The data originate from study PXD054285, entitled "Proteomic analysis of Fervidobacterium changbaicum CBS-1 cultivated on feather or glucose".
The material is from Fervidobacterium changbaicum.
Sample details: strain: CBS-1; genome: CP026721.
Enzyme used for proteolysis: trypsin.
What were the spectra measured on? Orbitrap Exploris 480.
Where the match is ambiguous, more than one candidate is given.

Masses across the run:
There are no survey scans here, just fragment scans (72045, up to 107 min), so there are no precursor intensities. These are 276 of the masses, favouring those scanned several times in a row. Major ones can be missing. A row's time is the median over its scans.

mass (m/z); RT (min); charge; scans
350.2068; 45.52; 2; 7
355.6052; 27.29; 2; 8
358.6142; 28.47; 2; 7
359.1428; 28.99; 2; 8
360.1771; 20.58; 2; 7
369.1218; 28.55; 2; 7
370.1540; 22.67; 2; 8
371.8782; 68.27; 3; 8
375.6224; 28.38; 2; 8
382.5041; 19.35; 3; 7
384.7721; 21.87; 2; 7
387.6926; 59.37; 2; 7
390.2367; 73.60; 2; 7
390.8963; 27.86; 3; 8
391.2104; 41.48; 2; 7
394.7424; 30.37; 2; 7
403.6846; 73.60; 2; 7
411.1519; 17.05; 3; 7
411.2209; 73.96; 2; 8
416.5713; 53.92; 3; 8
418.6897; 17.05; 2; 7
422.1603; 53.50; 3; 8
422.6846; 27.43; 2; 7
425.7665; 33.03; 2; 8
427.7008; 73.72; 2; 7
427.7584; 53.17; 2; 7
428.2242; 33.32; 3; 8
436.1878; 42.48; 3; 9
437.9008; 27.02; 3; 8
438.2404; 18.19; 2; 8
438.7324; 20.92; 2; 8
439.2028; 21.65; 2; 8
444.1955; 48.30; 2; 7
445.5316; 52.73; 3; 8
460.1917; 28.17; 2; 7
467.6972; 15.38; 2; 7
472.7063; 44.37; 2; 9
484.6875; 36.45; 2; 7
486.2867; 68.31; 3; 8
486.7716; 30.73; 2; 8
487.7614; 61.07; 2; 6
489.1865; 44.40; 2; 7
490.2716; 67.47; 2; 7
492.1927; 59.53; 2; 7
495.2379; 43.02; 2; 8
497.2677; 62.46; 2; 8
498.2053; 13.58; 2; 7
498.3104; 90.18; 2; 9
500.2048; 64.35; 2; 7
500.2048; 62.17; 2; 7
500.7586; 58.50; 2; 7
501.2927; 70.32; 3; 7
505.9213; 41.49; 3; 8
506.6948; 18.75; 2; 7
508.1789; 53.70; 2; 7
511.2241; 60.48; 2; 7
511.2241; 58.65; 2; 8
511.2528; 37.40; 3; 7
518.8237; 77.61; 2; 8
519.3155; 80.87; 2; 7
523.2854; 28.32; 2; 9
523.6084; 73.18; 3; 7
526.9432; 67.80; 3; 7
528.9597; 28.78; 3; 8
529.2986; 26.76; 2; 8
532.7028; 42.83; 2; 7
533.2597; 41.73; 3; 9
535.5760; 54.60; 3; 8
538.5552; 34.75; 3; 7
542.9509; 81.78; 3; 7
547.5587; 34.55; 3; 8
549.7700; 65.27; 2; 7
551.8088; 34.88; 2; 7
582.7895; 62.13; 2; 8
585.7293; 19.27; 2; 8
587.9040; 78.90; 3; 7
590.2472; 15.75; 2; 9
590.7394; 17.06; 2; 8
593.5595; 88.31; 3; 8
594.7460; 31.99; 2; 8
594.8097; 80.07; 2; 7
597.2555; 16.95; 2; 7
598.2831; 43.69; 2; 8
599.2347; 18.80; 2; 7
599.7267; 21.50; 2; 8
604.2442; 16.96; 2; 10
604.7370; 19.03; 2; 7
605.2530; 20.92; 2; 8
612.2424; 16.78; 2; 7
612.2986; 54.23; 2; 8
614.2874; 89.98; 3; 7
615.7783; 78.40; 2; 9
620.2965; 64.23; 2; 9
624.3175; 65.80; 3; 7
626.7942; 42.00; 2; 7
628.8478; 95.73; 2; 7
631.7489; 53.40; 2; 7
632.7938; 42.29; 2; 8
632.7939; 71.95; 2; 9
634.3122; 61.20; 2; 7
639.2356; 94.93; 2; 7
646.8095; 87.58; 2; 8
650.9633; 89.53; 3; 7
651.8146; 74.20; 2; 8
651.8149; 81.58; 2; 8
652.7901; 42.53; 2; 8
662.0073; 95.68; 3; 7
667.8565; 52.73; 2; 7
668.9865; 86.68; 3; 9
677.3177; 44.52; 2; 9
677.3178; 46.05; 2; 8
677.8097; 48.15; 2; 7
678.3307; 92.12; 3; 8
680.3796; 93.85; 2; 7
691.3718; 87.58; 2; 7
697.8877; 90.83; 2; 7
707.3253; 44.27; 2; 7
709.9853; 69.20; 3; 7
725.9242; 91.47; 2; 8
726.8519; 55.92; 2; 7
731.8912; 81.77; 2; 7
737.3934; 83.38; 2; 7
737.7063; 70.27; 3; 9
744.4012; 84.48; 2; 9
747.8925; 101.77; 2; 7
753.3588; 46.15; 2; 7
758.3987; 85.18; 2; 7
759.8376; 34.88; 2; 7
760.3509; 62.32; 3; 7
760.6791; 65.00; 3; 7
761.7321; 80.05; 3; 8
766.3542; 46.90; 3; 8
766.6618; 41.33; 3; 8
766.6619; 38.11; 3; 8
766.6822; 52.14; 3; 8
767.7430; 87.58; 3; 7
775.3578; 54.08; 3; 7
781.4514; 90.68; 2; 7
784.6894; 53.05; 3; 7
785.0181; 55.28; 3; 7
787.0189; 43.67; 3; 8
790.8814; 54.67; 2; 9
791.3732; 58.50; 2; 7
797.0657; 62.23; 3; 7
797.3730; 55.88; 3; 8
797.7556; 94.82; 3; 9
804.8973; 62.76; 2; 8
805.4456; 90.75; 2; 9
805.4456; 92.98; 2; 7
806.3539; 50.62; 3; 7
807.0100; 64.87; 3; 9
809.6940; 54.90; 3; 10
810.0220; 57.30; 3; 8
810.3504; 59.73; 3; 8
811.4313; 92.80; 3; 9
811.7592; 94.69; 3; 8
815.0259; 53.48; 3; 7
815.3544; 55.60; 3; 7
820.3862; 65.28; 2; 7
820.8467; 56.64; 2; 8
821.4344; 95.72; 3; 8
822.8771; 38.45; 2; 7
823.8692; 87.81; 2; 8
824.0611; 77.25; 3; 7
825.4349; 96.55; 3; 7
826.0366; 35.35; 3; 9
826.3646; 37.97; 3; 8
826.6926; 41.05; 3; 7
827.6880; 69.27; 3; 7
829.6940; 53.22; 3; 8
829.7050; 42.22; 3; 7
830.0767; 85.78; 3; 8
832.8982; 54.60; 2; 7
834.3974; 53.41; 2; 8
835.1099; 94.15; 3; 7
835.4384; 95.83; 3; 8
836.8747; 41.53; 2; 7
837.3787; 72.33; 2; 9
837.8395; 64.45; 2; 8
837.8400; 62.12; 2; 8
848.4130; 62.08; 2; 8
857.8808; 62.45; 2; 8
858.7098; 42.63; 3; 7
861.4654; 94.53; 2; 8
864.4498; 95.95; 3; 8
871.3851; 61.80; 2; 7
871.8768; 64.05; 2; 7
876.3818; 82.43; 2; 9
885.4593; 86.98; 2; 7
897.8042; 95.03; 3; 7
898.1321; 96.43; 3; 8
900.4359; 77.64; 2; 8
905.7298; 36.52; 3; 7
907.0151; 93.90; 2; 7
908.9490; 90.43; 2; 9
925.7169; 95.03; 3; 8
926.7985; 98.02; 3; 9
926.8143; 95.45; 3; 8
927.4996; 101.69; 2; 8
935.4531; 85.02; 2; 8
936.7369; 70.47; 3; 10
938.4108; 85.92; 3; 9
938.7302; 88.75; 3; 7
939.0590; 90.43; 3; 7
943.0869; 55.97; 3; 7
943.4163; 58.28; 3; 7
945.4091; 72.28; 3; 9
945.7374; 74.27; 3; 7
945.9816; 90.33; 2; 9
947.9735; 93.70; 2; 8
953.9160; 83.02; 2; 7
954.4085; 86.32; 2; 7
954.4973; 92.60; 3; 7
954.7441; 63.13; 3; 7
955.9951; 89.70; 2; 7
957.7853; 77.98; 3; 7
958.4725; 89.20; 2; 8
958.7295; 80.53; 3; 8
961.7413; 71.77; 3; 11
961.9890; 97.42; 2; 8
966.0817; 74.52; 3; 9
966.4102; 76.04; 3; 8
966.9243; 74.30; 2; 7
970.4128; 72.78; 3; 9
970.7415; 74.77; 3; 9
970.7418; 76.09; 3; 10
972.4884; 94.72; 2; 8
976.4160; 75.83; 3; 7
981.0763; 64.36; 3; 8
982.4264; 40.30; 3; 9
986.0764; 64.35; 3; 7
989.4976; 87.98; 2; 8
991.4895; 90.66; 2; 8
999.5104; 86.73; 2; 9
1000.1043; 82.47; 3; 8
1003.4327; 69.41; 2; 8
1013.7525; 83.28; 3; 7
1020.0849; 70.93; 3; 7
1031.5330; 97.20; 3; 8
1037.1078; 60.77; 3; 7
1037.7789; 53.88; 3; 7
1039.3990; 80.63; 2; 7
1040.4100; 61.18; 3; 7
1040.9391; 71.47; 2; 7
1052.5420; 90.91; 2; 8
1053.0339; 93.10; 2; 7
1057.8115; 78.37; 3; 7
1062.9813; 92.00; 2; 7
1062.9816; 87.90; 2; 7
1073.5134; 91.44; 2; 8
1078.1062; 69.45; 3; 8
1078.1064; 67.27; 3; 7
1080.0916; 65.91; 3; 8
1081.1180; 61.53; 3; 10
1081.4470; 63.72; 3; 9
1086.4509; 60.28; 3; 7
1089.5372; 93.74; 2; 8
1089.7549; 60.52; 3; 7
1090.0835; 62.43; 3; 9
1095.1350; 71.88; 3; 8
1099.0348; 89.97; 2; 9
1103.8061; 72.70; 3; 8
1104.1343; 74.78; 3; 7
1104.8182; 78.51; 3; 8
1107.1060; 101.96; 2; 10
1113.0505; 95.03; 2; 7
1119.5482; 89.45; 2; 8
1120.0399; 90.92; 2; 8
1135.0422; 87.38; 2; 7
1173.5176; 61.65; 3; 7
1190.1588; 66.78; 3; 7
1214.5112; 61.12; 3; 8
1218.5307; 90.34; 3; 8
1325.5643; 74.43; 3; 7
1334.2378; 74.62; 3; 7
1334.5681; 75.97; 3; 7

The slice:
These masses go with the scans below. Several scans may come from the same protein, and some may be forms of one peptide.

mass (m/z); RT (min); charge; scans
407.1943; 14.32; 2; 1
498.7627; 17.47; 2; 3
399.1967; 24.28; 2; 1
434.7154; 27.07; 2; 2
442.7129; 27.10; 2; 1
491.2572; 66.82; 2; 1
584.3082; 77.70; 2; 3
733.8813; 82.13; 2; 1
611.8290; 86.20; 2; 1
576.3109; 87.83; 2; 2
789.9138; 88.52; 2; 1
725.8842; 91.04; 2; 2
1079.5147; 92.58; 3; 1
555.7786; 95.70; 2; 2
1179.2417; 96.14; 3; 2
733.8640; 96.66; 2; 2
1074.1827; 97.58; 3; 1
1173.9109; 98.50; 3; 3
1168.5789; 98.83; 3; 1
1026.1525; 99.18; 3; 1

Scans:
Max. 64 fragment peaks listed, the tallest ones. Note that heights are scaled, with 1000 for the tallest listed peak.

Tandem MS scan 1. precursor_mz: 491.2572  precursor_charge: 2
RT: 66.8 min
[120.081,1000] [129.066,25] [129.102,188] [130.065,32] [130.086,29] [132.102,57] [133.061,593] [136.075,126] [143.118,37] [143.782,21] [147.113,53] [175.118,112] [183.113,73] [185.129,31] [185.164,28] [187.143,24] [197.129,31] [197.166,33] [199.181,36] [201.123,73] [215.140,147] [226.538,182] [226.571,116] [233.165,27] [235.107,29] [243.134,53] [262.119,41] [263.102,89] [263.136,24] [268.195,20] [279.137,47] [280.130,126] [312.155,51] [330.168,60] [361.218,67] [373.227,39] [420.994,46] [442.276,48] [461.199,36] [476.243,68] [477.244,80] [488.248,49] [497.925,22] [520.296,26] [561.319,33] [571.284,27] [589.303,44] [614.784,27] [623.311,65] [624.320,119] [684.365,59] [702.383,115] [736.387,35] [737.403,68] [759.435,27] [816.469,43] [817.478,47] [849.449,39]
Peak assignments: 133.061 y1, 280.130 y2, 373.227 b3, 488.248 b4, 589.303 b5, 702.383 b6, 849.449 b7, 262.119 y2-H2O, 263.102 y2-NH3, 476.243 y4-H2O, 477.244 y4-NH3, 571.284 b5-H2O, 684.365 b6-H2O, 187.143 internal TL-CO, 197.129 internal TL-H2O, 215.140 internal TL, 312.155 internal IDT-H2O, 330.168 internal IDT, 120.081 Imm-F
Top candidate: KMIDTLFN (prob. 0.98)
From: Peptide ABC transporter substrate-binding protein (CBS1_06675, A0ABX5QSF3)

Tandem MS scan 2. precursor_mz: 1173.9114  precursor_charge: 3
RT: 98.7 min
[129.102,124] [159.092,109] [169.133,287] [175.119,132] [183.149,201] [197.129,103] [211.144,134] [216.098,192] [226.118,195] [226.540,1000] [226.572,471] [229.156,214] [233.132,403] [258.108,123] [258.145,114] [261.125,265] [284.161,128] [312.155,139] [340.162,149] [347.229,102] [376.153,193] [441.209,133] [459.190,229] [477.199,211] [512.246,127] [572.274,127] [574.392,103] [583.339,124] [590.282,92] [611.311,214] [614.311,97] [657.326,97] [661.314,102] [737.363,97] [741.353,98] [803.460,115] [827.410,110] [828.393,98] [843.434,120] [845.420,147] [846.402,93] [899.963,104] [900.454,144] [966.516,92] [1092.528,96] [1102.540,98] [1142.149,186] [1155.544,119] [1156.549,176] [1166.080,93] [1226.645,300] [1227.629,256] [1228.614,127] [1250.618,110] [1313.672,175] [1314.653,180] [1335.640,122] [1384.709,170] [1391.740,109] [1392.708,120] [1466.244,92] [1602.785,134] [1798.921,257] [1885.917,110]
Peak assignments: 347.229 y3, 574.392 y5, 803.460 y7, 966.516 y8, 1226.645 y10, 1313.672 y11, 1384.709 y12, 1602.785 y14, 1798.921 y16, 899.963 y16++, 1885.917 y17, 261.125 b2, 376.153 b3, 477.199 b4, 590.282 b5, 737.363 b6, 1092.528 b10, 129.102 y1-H2O, 229.156 y2-NH3, 1156.549 y20-NH3++, 197.129 b2-CH4SO, 312.155 b3-CH4SO, 459.190 b4-H2O, 572.274 b5-H2O, 233.132 a2, 284.161 internal SPV, 159.092 Imm-W
Top candidate: M[+15.9949]IDTLFNGLAVEQWSPVSMASPYYNDKVTVK (prob. 0.99)
From: Peptide ABC transporter substrate-binding protein (CBS1_06675, A0ABX5QSF3)

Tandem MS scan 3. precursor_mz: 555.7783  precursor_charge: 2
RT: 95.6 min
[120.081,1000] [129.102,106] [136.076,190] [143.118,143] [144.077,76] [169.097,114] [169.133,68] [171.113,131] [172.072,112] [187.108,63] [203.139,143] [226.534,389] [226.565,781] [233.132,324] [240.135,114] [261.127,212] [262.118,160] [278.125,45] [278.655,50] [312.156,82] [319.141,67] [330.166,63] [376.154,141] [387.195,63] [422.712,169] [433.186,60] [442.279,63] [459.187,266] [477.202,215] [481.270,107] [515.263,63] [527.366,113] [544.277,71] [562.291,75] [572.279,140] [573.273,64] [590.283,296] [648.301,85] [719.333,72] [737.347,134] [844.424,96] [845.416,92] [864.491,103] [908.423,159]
Against scan 2, the neutral mass is about 2409.17 Da lighter. The peaks in common include scan 2's b2, b3, b4, b5 and b6.
Peak assignments: 203.139 y2, 261.127 b2, 376.154 b3, 477.202 b4, 590.283 b5, 737.347 b6, 908.423 b8, 312.156 b3-CH4SO, 459.187 b4-H2O, 572.279 b5-H2O, 844.424 b8-CH4SO, 233.132 a2, 562.291 a5, 143.118 internal GL-CO, 144.077 internal NG-CO, 171.113 internal GL, 172.072 internal NG, 262.118 internal FN, 319.141 internal FNG, 330.166 internal IDT, 120.081 Imm-F
Top candidate: M[+15.9949]IDTLFNGLA (prob. 0.99)
From: Peptide ABC transporter substrate-binding protein (CBS1_06675, A0ABX5QSF3)

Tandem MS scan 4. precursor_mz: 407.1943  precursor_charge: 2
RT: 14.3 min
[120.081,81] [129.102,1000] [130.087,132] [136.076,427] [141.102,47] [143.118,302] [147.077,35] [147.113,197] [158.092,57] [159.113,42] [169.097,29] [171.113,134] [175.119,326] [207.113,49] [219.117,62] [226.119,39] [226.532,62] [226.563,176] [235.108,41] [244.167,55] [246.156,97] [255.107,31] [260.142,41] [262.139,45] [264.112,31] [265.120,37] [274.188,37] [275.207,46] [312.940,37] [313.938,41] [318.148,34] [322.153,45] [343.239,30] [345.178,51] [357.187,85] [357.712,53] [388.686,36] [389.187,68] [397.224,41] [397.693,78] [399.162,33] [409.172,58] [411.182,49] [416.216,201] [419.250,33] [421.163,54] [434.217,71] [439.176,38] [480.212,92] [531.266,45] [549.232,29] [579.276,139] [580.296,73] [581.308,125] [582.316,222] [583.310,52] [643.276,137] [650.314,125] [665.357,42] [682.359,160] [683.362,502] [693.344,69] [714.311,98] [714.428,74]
Peak assignments: 147.113 y1, 262.139 y2, 409.172 y3, 480.212 y4, 643.276 y5, 714.311 y6, 171.113 b2, 129.102 y1-H2O, 130.087 y1-NH3, 345.178 y3-CH4SO, 416.216 y4-CH4SO, 579.276 y5-CH4SO, 650.314 y6-CH4SO, 143.118 a2, 136.076 Imm-Y
Top candidate: VAYAM[+15.9949]DK (prob. 0.99)
From: Peptide ABC transporter substrate-binding protein (CBS1_06675, A0ABX5QSF3)

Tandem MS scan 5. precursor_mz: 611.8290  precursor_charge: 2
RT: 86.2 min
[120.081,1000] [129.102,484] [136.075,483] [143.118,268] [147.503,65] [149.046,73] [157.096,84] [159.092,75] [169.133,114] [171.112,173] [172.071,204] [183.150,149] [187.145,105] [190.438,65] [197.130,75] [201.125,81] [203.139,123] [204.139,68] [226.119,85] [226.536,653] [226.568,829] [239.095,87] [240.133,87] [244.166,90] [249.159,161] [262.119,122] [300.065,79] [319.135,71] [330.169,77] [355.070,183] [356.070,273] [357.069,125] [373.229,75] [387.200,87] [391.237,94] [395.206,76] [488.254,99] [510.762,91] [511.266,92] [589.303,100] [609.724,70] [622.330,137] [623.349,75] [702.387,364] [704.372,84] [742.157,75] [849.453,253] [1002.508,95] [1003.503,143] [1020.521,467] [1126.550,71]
Against scan 1, the neutral mass is about 241.14 Da heavier. The peaks in common include that scan's b3, b4, b5, b6 and b7.
Peak assignments: 203.139 y2, 373.229 b3, 488.254 b4, 589.303 b5, 702.387 b6, 849.453 b7, 1020.521 b9, 510.762 b9++, 1002.508 b9-H2O, 1003.503 b9-NH3, 330.169 internal IDT, 120.081 Imm-F, 511.266 b9++ isotope
Top candidate: KMIDTLFNGLA (prob. 0.99)
From: Peptide ABC transporter substrate-binding protein (CBS1_06675, A0ABX5QSF3)

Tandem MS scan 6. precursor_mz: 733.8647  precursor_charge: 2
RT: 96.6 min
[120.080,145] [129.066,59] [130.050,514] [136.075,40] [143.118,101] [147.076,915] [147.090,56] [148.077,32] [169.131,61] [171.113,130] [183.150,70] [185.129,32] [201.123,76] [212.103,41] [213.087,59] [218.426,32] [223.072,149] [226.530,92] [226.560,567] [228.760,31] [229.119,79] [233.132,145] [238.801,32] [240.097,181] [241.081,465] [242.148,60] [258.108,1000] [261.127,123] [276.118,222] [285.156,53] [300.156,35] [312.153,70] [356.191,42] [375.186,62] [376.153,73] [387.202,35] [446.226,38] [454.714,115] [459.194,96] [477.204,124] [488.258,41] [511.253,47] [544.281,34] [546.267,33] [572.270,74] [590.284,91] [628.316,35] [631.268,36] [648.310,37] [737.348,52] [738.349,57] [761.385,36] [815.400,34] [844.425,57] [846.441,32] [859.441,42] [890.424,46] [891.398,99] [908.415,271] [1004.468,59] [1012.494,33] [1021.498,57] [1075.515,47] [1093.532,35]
Compared with scan 3, the neutral mass is about 356.17 Da heavier. Shared peaks include that scan's b2, b3, b4, b5, b6 and b8.
Peak assignments: 147.076 y1, 276.118 y2, 375.186 y3, 446.226 y4, 261.127 b2, 376.153 b3, 477.204 b4, 590.284 b5, 737.348 b6, 908.415 b8, 1021.498 b9, 129.066 y1-H2O, 130.050 y1-NH3, 258.108 y2-H2O, 859.441 y8-H2O, 312.153 b3-CH4SO, 459.194 b4-H2O, 572.270 b5-H2O, 891.398 b8-NH3, 1004.468 b9-NH3, 1075.515 b10-NH3, 233.132 a2, 143.118 internal GL-CO, 171.113 internal GL, 185.129 internal LA, 201.123 internal ID-CO, 229.119 internal ID, 242.148 internal GLA, 285.156 internal NGL, 300.156 internal AVE, 356.191 internal NGLA, 120.080 Imm-F
Top candidate: M[+15.9949]IDTLFNGLAVEQ (prob. 0.99)
From: Peptide ABC transporter substrate-binding protein (CBS1_06675, A0ABX5QSF3)

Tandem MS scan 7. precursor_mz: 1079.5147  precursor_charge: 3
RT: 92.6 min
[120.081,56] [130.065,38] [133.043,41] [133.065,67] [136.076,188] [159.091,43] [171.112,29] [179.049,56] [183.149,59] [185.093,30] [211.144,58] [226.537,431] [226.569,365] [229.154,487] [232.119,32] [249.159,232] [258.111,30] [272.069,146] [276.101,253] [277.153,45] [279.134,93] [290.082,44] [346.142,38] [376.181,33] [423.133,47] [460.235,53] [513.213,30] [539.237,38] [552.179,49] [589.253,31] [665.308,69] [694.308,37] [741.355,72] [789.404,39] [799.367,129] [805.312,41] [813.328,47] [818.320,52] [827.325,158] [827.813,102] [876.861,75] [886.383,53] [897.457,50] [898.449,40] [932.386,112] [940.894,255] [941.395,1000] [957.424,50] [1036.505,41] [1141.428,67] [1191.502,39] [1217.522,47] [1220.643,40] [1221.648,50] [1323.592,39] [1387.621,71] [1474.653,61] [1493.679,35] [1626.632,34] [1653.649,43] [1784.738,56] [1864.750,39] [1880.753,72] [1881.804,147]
Peak assignments: 376.181 y3, 539.237 y4, 799.367 y6, 886.383 y7, 957.424 y8, 1191.502 y10, 1387.621 y12, 694.308 y12++, 1474.653 y13, 1036.505 b9, 1220.643 b11, 120.081 Imm-F, 136.076 Imm-Y, 159.091 Imm-W, 1221.648 b11 isotope
Top candidate: KM[+15.9949]IDTLFNGLAVEQWSPVSM[+15.9949]ASPYYNDK (prob. 0.90)
From: Peptide ABC transporter substrate-binding protein (CBS1_06675, A0ABX5QSF3)

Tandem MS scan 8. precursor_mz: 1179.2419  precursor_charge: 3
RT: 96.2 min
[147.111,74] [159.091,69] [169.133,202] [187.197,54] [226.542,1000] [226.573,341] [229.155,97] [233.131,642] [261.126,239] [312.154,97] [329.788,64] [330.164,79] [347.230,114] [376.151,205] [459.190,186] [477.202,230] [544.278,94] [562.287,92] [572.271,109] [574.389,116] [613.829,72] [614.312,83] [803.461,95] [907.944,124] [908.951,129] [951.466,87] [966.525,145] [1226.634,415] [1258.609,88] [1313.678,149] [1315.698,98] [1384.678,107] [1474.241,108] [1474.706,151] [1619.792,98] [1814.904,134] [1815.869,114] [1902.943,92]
Relative to scan 2, this peptide measures about 15.99 Da heavier. Shared peaks include that scan's b3, b4, y3, y5, y7, y8, y10 and y11. Moved by the same mass, divided by the ion's charge: scan 2's y16 to 1814.904, y16++ to 907.944.
Peak assignments: 147.111 y1, 347.230 y3, 574.389 y5, 803.461 y7, 966.525 y8, 1226.634 y10, 613.829 y10++, 1313.678 y11, 1814.904 y16, 907.944 y16++, 951.466 y17++, 261.126 b2, 376.151 b3, 477.202 b4, 229.155 y2-NH3, 312.154 b3-CH4SO, 459.190 b4-H2O, 572.271 b5-H2O, 233.131 a2, 330.164 internal IDT, 159.091 Imm-W
Top candidate: M[+15.9949]IDTLFNGLAVEQWSPVSM[+15.9949]ASPYYNDKVTVK (prob. 0.90)
From: Peptide ABC transporter substrate-binding protein (CBS1_06675, A0ABX5QSF3)

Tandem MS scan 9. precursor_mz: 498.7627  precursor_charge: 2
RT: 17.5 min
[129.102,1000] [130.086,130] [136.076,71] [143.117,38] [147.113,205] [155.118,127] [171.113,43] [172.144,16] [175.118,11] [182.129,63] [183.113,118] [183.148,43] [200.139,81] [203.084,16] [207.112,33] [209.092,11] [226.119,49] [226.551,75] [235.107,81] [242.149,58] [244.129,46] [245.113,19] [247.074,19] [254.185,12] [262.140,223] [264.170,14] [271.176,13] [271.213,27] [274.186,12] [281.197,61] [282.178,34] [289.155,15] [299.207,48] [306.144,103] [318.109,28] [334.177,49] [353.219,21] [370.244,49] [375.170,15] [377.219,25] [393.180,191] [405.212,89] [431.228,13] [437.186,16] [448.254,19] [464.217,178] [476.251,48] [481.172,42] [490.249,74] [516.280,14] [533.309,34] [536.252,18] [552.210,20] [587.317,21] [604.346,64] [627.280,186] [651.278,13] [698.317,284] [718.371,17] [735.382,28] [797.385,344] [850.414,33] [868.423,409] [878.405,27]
Peak assignments: 147.113 y1, 262.140 y2, 393.180 y3, 464.217 y4, 627.280 y5, 698.317 y6, 797.385 y7, 868.423 y8, 200.139 b2, 299.207 b3, 370.244 b4, 533.309 b5, 604.346 b6, 735.382 b7, 850.414 b8, 129.102 y1-H2O, 130.086 y1-NH3, 244.129 y2-H2O, 245.113 y2-NH3, 375.170 y3-H2O, 182.129 b2-H2O, 183.113 b2-NH3, 281.197 b3-H2O, 282.178 b3-NH3, 353.219 b4-NH3, 516.280 b5-NH3, 587.317 b6-NH3, 172.144 a2, 271.213 a3, 490.249 p-NH3++, 143.117 internal AV-CO, 171.113 internal AV, 203.084 internal AM, 207.112 internal AY-CO, 235.107 internal AY, 242.149 internal AVA, 247.074 internal MD, 306.144 internal AYA, 318.109 internal AMD, 334.177 internal VAY, 405.212 internal AVAY, 437.186 internal AYAM, 481.172 internal YAMD, 136.076 Imm-Y
Top candidate: KAVAYAMDK (prob. 0.99)
From: Peptide ABC transporter substrate-binding protein (CBS1_06675, A0ABX5QSF3)

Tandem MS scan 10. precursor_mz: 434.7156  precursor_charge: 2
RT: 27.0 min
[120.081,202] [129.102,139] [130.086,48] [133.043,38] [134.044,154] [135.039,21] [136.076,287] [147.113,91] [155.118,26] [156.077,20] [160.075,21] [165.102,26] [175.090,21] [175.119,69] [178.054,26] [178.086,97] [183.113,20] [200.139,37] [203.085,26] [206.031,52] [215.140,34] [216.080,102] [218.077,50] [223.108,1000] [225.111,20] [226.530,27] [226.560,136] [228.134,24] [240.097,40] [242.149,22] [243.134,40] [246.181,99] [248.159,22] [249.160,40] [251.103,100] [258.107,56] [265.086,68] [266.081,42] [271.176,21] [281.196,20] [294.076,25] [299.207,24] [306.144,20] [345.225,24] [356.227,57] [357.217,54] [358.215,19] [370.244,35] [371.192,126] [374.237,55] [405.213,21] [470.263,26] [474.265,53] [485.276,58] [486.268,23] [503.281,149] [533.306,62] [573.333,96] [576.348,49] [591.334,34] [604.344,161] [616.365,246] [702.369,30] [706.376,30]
Against scan 9, the neutral mass is about 128.09 Da lighter. The peaks in common include that scan's b2, b3, b4, b5 and b6. Moved by the same mass: scan 9's y2 to 134.044 (y1 here), y3 to 265.086 (y2 here).
Peak assignments: 134.044 y1, 265.086 y2, 200.139 b2, 299.207 b3, 370.244 b4, 533.306 b5, 604.344 b6, 183.113 b2-NH3, 281.196 b3-H2O, 576.348 a6, 136.076 Imm-Y
Top candidate: KAVAYAMD (prob. 0.85)
From: Peptide ABC transporter substrate-binding protein (CBS1_06675, A0ABX5QSF3)

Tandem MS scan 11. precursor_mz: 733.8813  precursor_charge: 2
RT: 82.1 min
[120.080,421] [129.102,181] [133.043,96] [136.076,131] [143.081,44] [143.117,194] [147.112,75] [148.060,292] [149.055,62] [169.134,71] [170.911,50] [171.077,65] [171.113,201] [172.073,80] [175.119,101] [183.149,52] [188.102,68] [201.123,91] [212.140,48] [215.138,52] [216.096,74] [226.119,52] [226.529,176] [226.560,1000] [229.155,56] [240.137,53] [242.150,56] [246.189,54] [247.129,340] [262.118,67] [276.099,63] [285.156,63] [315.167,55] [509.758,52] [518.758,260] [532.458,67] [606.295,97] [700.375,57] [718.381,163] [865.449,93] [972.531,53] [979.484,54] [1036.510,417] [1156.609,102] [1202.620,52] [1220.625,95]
Peak assignments: 148.060 y1, 247.129 y2, 718.381 b6, 865.449 b7, 979.484 b8, 1036.510 b9, 518.758 b9++, 1220.625 b11, 212.140 b2-CH4SO, 700.375 b6-H2O, 509.758 b9-H2O++, 1202.620 b11-H2O, 242.150 internal GLA, 285.156 internal NGL, 120.080 Imm-F
Top candidate: KM[+15.9949]IDTLFNGLAVE (prob. 0.99)
From: Peptide ABC transporter substrate-binding protein (CBS1_06675, A0ABX5QSF3)

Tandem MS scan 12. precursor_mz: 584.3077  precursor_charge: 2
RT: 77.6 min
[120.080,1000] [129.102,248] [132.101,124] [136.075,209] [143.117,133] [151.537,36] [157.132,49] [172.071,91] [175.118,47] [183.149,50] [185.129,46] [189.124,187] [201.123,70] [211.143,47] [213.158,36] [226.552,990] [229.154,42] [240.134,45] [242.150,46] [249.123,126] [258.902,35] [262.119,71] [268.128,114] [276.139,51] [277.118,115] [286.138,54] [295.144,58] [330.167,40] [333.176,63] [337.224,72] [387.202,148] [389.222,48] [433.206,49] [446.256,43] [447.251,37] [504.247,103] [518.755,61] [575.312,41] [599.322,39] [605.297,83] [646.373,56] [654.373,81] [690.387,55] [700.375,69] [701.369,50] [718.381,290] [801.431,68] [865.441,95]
Compared with scan 11, the neutral mass is about 299.15 Da lighter. The peaks in common include that scan's b6, b7 and b9++.
Peak assignments: 132.101 y1, 189.124 y2, 276.139 b2, 389.222 b3, 504.247 b4, 605.297 b5, 718.381 b6, 865.441 b7, 518.755 b9++, 286.138 y3-NH3, 433.206 y4-NH3, 700.375 b6-H2O, 690.387 a6, 575.312 p-H2O++, 330.167 internal IDT, 120.080 Imm-F
Top candidate: KM[+15.9949]IDTLFNGL (prob. 0.99)
From: Peptide ABC transporter substrate-binding protein (CBS1_06675, A0ABX5QSF3)

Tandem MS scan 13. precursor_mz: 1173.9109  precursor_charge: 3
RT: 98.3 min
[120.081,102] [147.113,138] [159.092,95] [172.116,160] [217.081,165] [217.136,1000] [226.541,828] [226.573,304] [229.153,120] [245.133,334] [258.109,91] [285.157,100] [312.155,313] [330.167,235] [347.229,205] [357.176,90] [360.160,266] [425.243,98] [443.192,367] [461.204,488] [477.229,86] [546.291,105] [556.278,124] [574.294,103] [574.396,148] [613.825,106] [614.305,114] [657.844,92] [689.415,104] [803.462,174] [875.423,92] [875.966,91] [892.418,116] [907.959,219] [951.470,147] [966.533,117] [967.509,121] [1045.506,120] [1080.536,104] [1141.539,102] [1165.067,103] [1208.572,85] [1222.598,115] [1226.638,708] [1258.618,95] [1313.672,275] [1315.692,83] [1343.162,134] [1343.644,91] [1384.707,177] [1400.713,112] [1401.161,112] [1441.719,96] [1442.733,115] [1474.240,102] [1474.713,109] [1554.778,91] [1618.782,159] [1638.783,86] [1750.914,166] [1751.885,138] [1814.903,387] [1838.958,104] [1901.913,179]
Same precursor as scan 2 and at about the same time. A modification may sit on another residue here, which would move the fragments between the two sites. The peaks in common include that scan's y3, y5, y7, y8, y10, y11 and y12.
Peak assignments: 147.113 y1, 347.229 y3, 574.396 y5, 689.415 y6, 803.462 y7, 966.533 y8, 1226.638 y10, 613.825 y10++, 1313.672 y11, 1384.707 y12, 1814.903 y16, 907.959 y16++, 951.470 y17++, 1222.598 y21++, 1343.162 y24++, 245.133 b2, 360.160 b3, 461.204 b4, 574.294 b5, 892.418 b8, 1618.782 b14, 1901.913 b17, 229.153 y2-NH3, 1554.778 y14-CH4SO, 443.192 b4-H2O, 556.278 b5-H2O, 217.136 a2, 217.081 internal DT, 258.109 internal EQ, 285.157 internal NGL, 312.155 internal IDT-H2O, 330.167 internal IDT, 357.176 internal VEQ, 120.081 Imm-F, 159.092 Imm-W
Top candidate: MIDTLFNGLAVEQWSPVSM[+15.9949]ASPYYNDKVTVK (prob. 0.99)
From: Peptide ABC transporter substrate-binding protein (CBS1_06675, A0ABX5QSF3)

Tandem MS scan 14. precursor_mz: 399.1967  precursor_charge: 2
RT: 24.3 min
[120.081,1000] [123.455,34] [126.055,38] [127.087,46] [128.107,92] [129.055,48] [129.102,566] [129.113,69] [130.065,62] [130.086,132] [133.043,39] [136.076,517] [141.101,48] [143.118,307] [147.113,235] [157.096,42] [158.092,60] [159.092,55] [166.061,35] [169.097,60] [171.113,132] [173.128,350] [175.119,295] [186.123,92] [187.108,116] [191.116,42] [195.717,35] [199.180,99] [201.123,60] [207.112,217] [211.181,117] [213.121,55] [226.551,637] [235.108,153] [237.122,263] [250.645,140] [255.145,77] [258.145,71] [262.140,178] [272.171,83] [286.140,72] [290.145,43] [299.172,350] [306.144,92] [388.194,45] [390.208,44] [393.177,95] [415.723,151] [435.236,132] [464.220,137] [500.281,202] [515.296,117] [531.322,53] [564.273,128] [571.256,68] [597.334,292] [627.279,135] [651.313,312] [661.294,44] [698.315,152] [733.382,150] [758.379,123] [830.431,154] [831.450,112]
Relative to scan 4, the neutral mass is about 16.00 Da lighter. Shared peaks include that scan's b2, y1 and y2. Moved by the same mass: scan 4's y3 to 393.177, y4 to 464.220, y5 to 627.279, y6 to 698.315.
Peak assignments: 147.113 y1, 262.140 y2, 393.177 y3, 464.220 y4, 627.279 y5, 698.315 y6, 171.113 b2, 129.102 y1-H2O, 130.086 y1-NH3, 143.118 a2, 306.144 internal AYA, 136.076 Imm-Y
Top candidate: VAYAMDK (prob. 0.99)
From: Peptide ABC transporter substrate-binding protein (CBS1_06675, A0ABX5QSF3)

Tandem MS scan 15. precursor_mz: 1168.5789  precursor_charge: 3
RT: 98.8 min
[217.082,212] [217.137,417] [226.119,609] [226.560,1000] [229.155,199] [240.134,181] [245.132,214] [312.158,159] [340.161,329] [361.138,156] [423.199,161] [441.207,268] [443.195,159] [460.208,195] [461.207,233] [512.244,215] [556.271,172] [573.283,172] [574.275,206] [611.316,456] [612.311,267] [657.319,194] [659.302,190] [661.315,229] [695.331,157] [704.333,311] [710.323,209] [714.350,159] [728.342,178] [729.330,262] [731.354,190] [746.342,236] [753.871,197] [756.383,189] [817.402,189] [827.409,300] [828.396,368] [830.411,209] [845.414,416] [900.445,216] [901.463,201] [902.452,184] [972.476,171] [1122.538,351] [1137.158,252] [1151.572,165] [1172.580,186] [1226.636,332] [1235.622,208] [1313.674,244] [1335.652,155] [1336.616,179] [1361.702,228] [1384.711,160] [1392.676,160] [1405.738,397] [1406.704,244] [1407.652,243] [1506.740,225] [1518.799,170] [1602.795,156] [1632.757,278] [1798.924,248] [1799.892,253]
Relative to scan 13, this peptide measures about 16.00 Da lighter. The peaks in common include scan 13's b2, b4, y10, y11 and y12.
Peak assignments: 1226.636 y10, 1313.674 y11, 1384.711 y12, 1602.795 y14, 245.132 b2, 461.207 b4, 229.155 y2-NH3, 443.195 b4-H2O, 217.137 a2
Top candidate: MIDTLFNGLAVEQWSPVSMASPYYNDKVTVK (prob. 0.60)
From: Peptide ABC transporter substrate-binding protein (CBS1_06675, A0ABX5QSF3), if the peptide is right

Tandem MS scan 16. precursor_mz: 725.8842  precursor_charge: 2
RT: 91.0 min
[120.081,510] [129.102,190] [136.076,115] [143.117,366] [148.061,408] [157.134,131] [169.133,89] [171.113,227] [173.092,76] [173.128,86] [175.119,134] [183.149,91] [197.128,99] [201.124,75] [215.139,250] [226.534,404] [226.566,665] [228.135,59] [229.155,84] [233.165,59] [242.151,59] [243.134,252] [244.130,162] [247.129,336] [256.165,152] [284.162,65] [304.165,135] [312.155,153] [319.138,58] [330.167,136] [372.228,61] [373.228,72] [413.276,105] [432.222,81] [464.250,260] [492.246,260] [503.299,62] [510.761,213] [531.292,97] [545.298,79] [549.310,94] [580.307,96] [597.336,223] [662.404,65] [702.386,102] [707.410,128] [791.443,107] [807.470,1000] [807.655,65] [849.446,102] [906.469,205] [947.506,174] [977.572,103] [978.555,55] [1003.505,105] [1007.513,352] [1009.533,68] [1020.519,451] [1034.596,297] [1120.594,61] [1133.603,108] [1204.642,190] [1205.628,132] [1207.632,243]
Against scan 11, this peptide measures about 15.99 Da lighter. The peaks in common include scan 11's y1 and y2. Shifted by that mass, divided by the ion's charge: scan 11's b6 to 702.386, b7 to 849.446, b9 to 1020.519, b9++ to 510.761, b11 to 1204.642.
Peak assignments: 148.061 y1, 247.129 y2, 373.228 b3, 702.386 b6, 849.446 b7, 1020.519 b9, 510.761 b9++, 1133.603 b10, 1204.642 b11, 242.151 internal GLA, 312.155 internal IDT-H2O, 319.138 internal FNG, 330.167 internal IDT, 432.222 internal LFNG, 120.081 Imm-F
Top candidate: KMIDTLFNGLAVE (prob. 0.98)
From: Peptide ABC transporter substrate-binding protein (CBS1_06675, A0ABX5QSF3)

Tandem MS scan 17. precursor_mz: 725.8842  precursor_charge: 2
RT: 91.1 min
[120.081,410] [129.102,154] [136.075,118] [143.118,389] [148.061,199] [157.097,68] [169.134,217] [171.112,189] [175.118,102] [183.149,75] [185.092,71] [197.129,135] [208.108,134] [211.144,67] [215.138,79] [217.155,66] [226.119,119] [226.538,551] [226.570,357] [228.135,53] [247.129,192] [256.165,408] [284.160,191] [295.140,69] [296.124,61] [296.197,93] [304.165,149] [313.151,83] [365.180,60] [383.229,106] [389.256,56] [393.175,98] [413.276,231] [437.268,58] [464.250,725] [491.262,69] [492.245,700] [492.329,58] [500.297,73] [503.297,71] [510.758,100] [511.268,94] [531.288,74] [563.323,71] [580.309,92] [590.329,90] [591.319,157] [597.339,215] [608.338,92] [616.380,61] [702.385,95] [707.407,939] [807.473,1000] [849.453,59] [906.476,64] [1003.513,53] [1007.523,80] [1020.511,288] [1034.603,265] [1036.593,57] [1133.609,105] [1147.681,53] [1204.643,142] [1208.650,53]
The same precursor as scan 16 and at about the same time. Shared peaks include scan 16's b6, b7, b9, b9++, b10, b11, y1 and y2.
Peak assignments: 148.061 y1, 247.129 y2, 702.385 b6, 849.453 b7, 1020.511 b9, 510.758 b9++, 1133.609 b10, 1204.643 b11, 120.081 Imm-F
Top candidate: KMIDTLFNGLAVE (prob. 0.85)
From: Peptide ABC transporter substrate-binding protein (CBS1_06675, A0ABX5QSF3)

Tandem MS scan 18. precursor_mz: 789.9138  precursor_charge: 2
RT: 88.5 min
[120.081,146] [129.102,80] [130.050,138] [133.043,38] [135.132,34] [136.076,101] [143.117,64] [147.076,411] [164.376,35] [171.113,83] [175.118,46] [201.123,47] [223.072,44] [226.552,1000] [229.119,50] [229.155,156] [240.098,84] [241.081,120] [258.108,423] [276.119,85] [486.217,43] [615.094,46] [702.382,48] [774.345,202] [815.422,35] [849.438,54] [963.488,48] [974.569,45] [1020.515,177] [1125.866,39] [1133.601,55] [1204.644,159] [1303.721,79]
Relative to scan 16, the neutral mass is about 128.06 Da heavier. Shared peaks include scan 16's b6, b7, b9, b10 and b11. Shifted by that mass: scan 16's y1 to 276.119 (y2 here).
Peak assignments: 147.076 y1, 276.119 y2, 702.382 b6, 849.438 b7, 963.488 b8, 1020.515 b9, 1133.601 b10, 1204.644 b11, 1303.721 b12, 130.050 y1-NH3, 258.108 y2-H2O, 143.117 internal GL-CO, 171.113 internal GL, 201.123 internal ID-CO, 229.119 internal ID, 120.081 Imm-F
Top candidate: KMIDTLFNGLAVEQ (prob. 0.99)
From: Peptide ABC transporter substrate-binding protein (CBS1_06675, A0ABX5QSF3)

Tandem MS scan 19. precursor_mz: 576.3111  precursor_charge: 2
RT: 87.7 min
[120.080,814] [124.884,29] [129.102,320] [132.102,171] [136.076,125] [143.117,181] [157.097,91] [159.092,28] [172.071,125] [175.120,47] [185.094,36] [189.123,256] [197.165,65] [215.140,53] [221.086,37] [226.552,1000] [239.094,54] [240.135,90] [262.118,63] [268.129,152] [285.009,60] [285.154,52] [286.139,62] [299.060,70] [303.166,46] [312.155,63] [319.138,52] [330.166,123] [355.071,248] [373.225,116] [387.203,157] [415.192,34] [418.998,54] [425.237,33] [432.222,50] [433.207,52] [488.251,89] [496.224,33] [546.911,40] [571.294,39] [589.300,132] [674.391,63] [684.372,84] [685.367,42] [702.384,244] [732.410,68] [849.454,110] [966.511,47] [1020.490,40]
Against scan 12, the neutral mass is about 15.99 Da lighter. Shared peaks include scan 12's y1 and y2. Moved by the same mass: scan 12's b3 to 373.225, b4 to 488.251, b5 to 589.300, b6 to 702.384, b7 to 849.454.
Peak assignments: 132.102 y1, 189.123 y2, 303.166 y3, 373.225 b3, 488.251 b4, 589.300 b5, 702.384 b6, 849.454 b7, 285.154 y3-H2O, 286.139 y3-NH3, 432.222 y4-H2O, 433.207 y4-NH3, 571.294 b5-H2O, 684.372 b6-H2O, 674.391 a6, 312.155 internal IDT-H2O, 319.138 internal FNG, 330.166 internal IDT, 120.080 Imm-F
Top candidate: KMIDTLFNGL (prob. 0.99)
From: Peptide ABC transporter substrate-binding protein (CBS1_06675, A0ABX5QSF3)

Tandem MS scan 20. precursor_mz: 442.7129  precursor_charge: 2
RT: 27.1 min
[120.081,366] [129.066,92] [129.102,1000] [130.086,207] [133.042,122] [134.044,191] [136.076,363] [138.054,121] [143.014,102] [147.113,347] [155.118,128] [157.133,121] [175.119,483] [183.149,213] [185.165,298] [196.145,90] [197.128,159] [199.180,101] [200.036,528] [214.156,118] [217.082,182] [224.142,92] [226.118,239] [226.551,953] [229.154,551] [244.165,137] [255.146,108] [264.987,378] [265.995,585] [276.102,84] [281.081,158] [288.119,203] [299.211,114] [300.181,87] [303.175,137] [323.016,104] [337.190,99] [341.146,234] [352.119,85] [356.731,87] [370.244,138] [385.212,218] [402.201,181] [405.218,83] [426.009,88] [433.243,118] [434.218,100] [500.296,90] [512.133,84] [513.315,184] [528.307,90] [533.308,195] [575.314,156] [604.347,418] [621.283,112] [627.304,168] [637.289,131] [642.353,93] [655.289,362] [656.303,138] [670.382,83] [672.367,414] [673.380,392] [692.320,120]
Relative to scan 10, the neutral mass is about 15.99 Da heavier. Shared peaks include that scan's b3, b4, b5, b6 and y1. Moved by the same mass: that scan's y2 to 281.081.
Peak assignments: 134.044 y1, 281.081 y2, 352.119 y3, 299.211 b3, 370.244 b4, 533.308 b5, 604.347 b6, 217.082 y2-CH4SO, 288.119 y3-CH4SO, 136.076 Imm-Y
Top candidate: KAVAYAM[+15.9949]D (prob. 0.75)
From: Peptide ABC transporter substrate-binding protein (CBS1_06675, A0ABX5QSF3), if the peptide is right

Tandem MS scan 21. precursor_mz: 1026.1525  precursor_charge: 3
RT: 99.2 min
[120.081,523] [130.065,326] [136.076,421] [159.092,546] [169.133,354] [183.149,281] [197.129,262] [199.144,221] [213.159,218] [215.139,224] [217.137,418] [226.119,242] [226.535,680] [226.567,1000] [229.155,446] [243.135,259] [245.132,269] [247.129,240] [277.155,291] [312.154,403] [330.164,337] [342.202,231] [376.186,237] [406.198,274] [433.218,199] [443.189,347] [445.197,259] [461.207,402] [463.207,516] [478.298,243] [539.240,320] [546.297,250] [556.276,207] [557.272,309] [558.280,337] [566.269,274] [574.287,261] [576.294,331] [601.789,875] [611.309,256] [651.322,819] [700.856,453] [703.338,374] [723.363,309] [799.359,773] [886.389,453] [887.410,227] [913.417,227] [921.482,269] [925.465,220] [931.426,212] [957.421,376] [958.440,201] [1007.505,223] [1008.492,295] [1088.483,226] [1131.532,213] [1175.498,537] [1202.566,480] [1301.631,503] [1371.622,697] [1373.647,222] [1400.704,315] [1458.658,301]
Against scan 7, this peptide measures about 160.09 Da lighter. The peaks in common include that scan's y3, y4, y6, y7 and y8.
Peak assignments: 376.186 y3, 539.240 y4, 799.359 y6, 886.389 y7, 957.421 y8, 1088.483 y9, 1175.498 y10, 1371.622 y12, 1458.658 y13, 245.132 b2, 461.207 b4, 574.287 b5, 443.189 b4-H2O, 556.276 b5-H2O, 703.338 b6-H2O, 217.137 a2, 546.297 a5, 312.154 internal IDT-H2O, 330.164 internal IDT, 120.081 Imm-F, 136.076 Imm-Y, 159.092 Imm-W
Top candidate: MIDTLFNGLAVEQWSPVSMASPYYNDK (prob. 0.90)
From: Peptide ABC transporter substrate-binding protein (CBS1_06675, A0ABX5QSF3)

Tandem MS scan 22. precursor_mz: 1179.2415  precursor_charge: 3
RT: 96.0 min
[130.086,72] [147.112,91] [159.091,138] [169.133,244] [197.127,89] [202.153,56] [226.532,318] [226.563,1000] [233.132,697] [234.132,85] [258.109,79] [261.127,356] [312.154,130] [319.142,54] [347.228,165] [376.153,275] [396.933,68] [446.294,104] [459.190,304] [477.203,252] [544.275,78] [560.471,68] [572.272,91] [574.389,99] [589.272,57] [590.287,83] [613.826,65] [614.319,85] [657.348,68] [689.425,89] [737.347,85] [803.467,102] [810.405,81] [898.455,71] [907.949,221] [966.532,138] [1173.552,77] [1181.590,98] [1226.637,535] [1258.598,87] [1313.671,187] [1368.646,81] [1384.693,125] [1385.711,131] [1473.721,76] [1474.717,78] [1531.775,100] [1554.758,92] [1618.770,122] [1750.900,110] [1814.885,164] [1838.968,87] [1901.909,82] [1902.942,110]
The same precursor as scan 8 and at about the same time. The peaks in common include that scan's y5, y7, y8, y10, y10++, y11, y16 and y16++.
Peak assignments: 147.112 y1, 347.228 y3, 446.294 y4, 574.389 y5, 689.425 y6, 803.467 y7, 966.532 y8, 1226.637 y10, 613.826 y10++, 1313.671 y11, 657.348 y11++, 1384.693 y12, 1531.775 y13, 1618.770 y14, 1814.885 y16, 907.949 y16++, 1901.909 y17, 1473.721 y26++, 261.127 b2, 376.153 b3, 477.203 b4, 590.287 b5, 737.347 b6, 130.086 y1-NH3, 1750.900 y16-CH4SO, 197.127 b2-CH4SO, 312.154 b3-CH4SO, 459.190 b4-H2O, 572.272 b5-H2O, 233.132 a2, 1173.552 p-NH3+++, 258.109 internal EQ, 319.142 internal FNG, 159.091 Imm-W
Top candidate: M[+15.9949]IDTLFNGLAVEQWSPVSM[+15.9949]ASPYYNDKVTVK (prob. 0.99)
From: Peptide ABC transporter substrate-binding protein (CBS1_06675, A0ABX5QSF3)

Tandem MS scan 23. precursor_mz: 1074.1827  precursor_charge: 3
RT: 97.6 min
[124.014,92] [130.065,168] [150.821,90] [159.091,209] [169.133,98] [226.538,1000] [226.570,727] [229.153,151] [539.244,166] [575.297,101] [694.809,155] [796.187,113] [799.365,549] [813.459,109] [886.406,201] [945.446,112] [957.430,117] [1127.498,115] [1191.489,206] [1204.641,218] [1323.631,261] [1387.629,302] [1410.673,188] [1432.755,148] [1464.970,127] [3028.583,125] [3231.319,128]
Against scan 7, the neutral mass is about 16.00 Da lighter. Recurring here: that scan's y4, y6, y8, y10 and y12. Shifted by that mass: that scan's b11 to 1204.641.
Peak assignments: 539.244 y4, 799.365 y6, 886.406 y7, 957.430 y8, 1191.489 y10, 1387.629 y12, 1204.641 b11, 1432.755 b13, 1127.498 y10-CH4SO, 1323.631 y12-CH4SO, 159.091 Imm-W
Top candidate: KMIDTLFNGLAVEQWSPVSM[+15.9949]ASPYYNDK (prob. 0.90)
From: Peptide ABC transporter substrate-binding protein (CBS1_06675, A0ABX5QSF3)

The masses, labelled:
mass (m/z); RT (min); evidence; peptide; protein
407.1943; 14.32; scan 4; VAYAM[+15.9949]DK; Peptide ABC transporter substrate-binding protein (A0ABX5QSF3)
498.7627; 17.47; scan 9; KAVAYAMDK; Peptide ABC transporter substrate-binding protein (A0ABX5QSF3)
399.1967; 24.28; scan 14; VAYAMDK; Peptide ABC transporter substrate-binding protein (A0ABX5QSF3)
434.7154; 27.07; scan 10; KAVAYAMD; Peptide ABC transporter substrate-binding protein (A0ABX5QSF3)
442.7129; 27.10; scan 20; KAVAYAM[+15.9949]D (uncertain); Peptide ABC transporter substrate-binding protein (A0ABX5QSF3), if the peptide is right
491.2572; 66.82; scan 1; KMIDTLFN; Peptide ABC transporter substrate-binding protein (A0ABX5QSF3)
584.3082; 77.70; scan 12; KM[+15.9949]IDTLFNGL; Peptide ABC transporter substrate-binding protein (A0ABX5QSF3)
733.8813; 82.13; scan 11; KM[+15.9949]IDTLFNGLAVE; Peptide ABC transporter substrate-binding protein (A0ABX5QSF3)
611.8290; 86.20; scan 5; KMIDTLFNGLA; Peptide ABC transporter substrate-binding protein (A0ABX5QSF3)
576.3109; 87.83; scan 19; KMIDTLFNGL; Peptide ABC transporter substrate-binding protein (A0ABX5QSF3)
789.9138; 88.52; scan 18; KMIDTLFNGLAVEQ; Peptide ABC transporter substrate-binding protein (A0ABX5QSF3)
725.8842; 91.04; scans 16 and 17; KMIDTLFNGLAVE; Peptide ABC transporter substrate-binding protein (A0ABX5QSF3)
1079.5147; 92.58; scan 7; KM[+15.9949]IDTLFNGLAVEQWSPVSM[+15.9949]ASPYYNDK; Peptide ABC transporter substrate-binding protein (A0ABX5QSF3)
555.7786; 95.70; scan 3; M[+15.9949]IDTLFNGLA; Peptide ABC transporter substrate-binding protein (A0ABX5QSF3)
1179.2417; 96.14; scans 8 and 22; M[+15.9949]IDTLFNGLAVEQWSPVSM[+15.9949]ASPYYNDKVTVK; Peptide ABC transporter substrate-binding protein (A0ABX5QSF3)
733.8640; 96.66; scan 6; M[+15.9949]IDTLFNGLAVEQ; Peptide ABC transporter substrate-binding protein (A0ABX5QSF3)
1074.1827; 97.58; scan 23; KMIDTLFNGLAVEQWSPVSM[+15.9949]ASPYYNDK; Peptide ABC transporter substrate-binding protein (A0ABX5QSF3)
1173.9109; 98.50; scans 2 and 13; MIDTLFNGLAVEQWSPVSM[+15.9949]ASPYYNDKVTVK; Peptide ABC transporter substrate-binding protein (A0ABX5QSF3)
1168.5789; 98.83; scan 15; MIDTLFNGLAVEQWSPVSMASPYYNDKVTVK (uncertain); Peptide ABC transporter substrate-binding protein (A0ABX5QSF3), if the peptide is right
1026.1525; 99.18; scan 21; MIDTLFNGLAVEQWSPVSMASPYYNDK; Peptide ABC transporter substrate-binding protein (A0ABX5QSF3)

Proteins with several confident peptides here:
- Scans 1, 2, 3, 4, 5, 6, 7, 8, 9, 10, 11, 12, 13, 14, 16, 17, 18, 19, 21, 22 and 23: 13 peptides of Peptide ABC transporter substrate-binding protein (CBS1_06675, A0ABX5QSF3). These scans cover residues 333-341 and 343-374 of its 582 residues. Scans 15 and 20 may belong here too.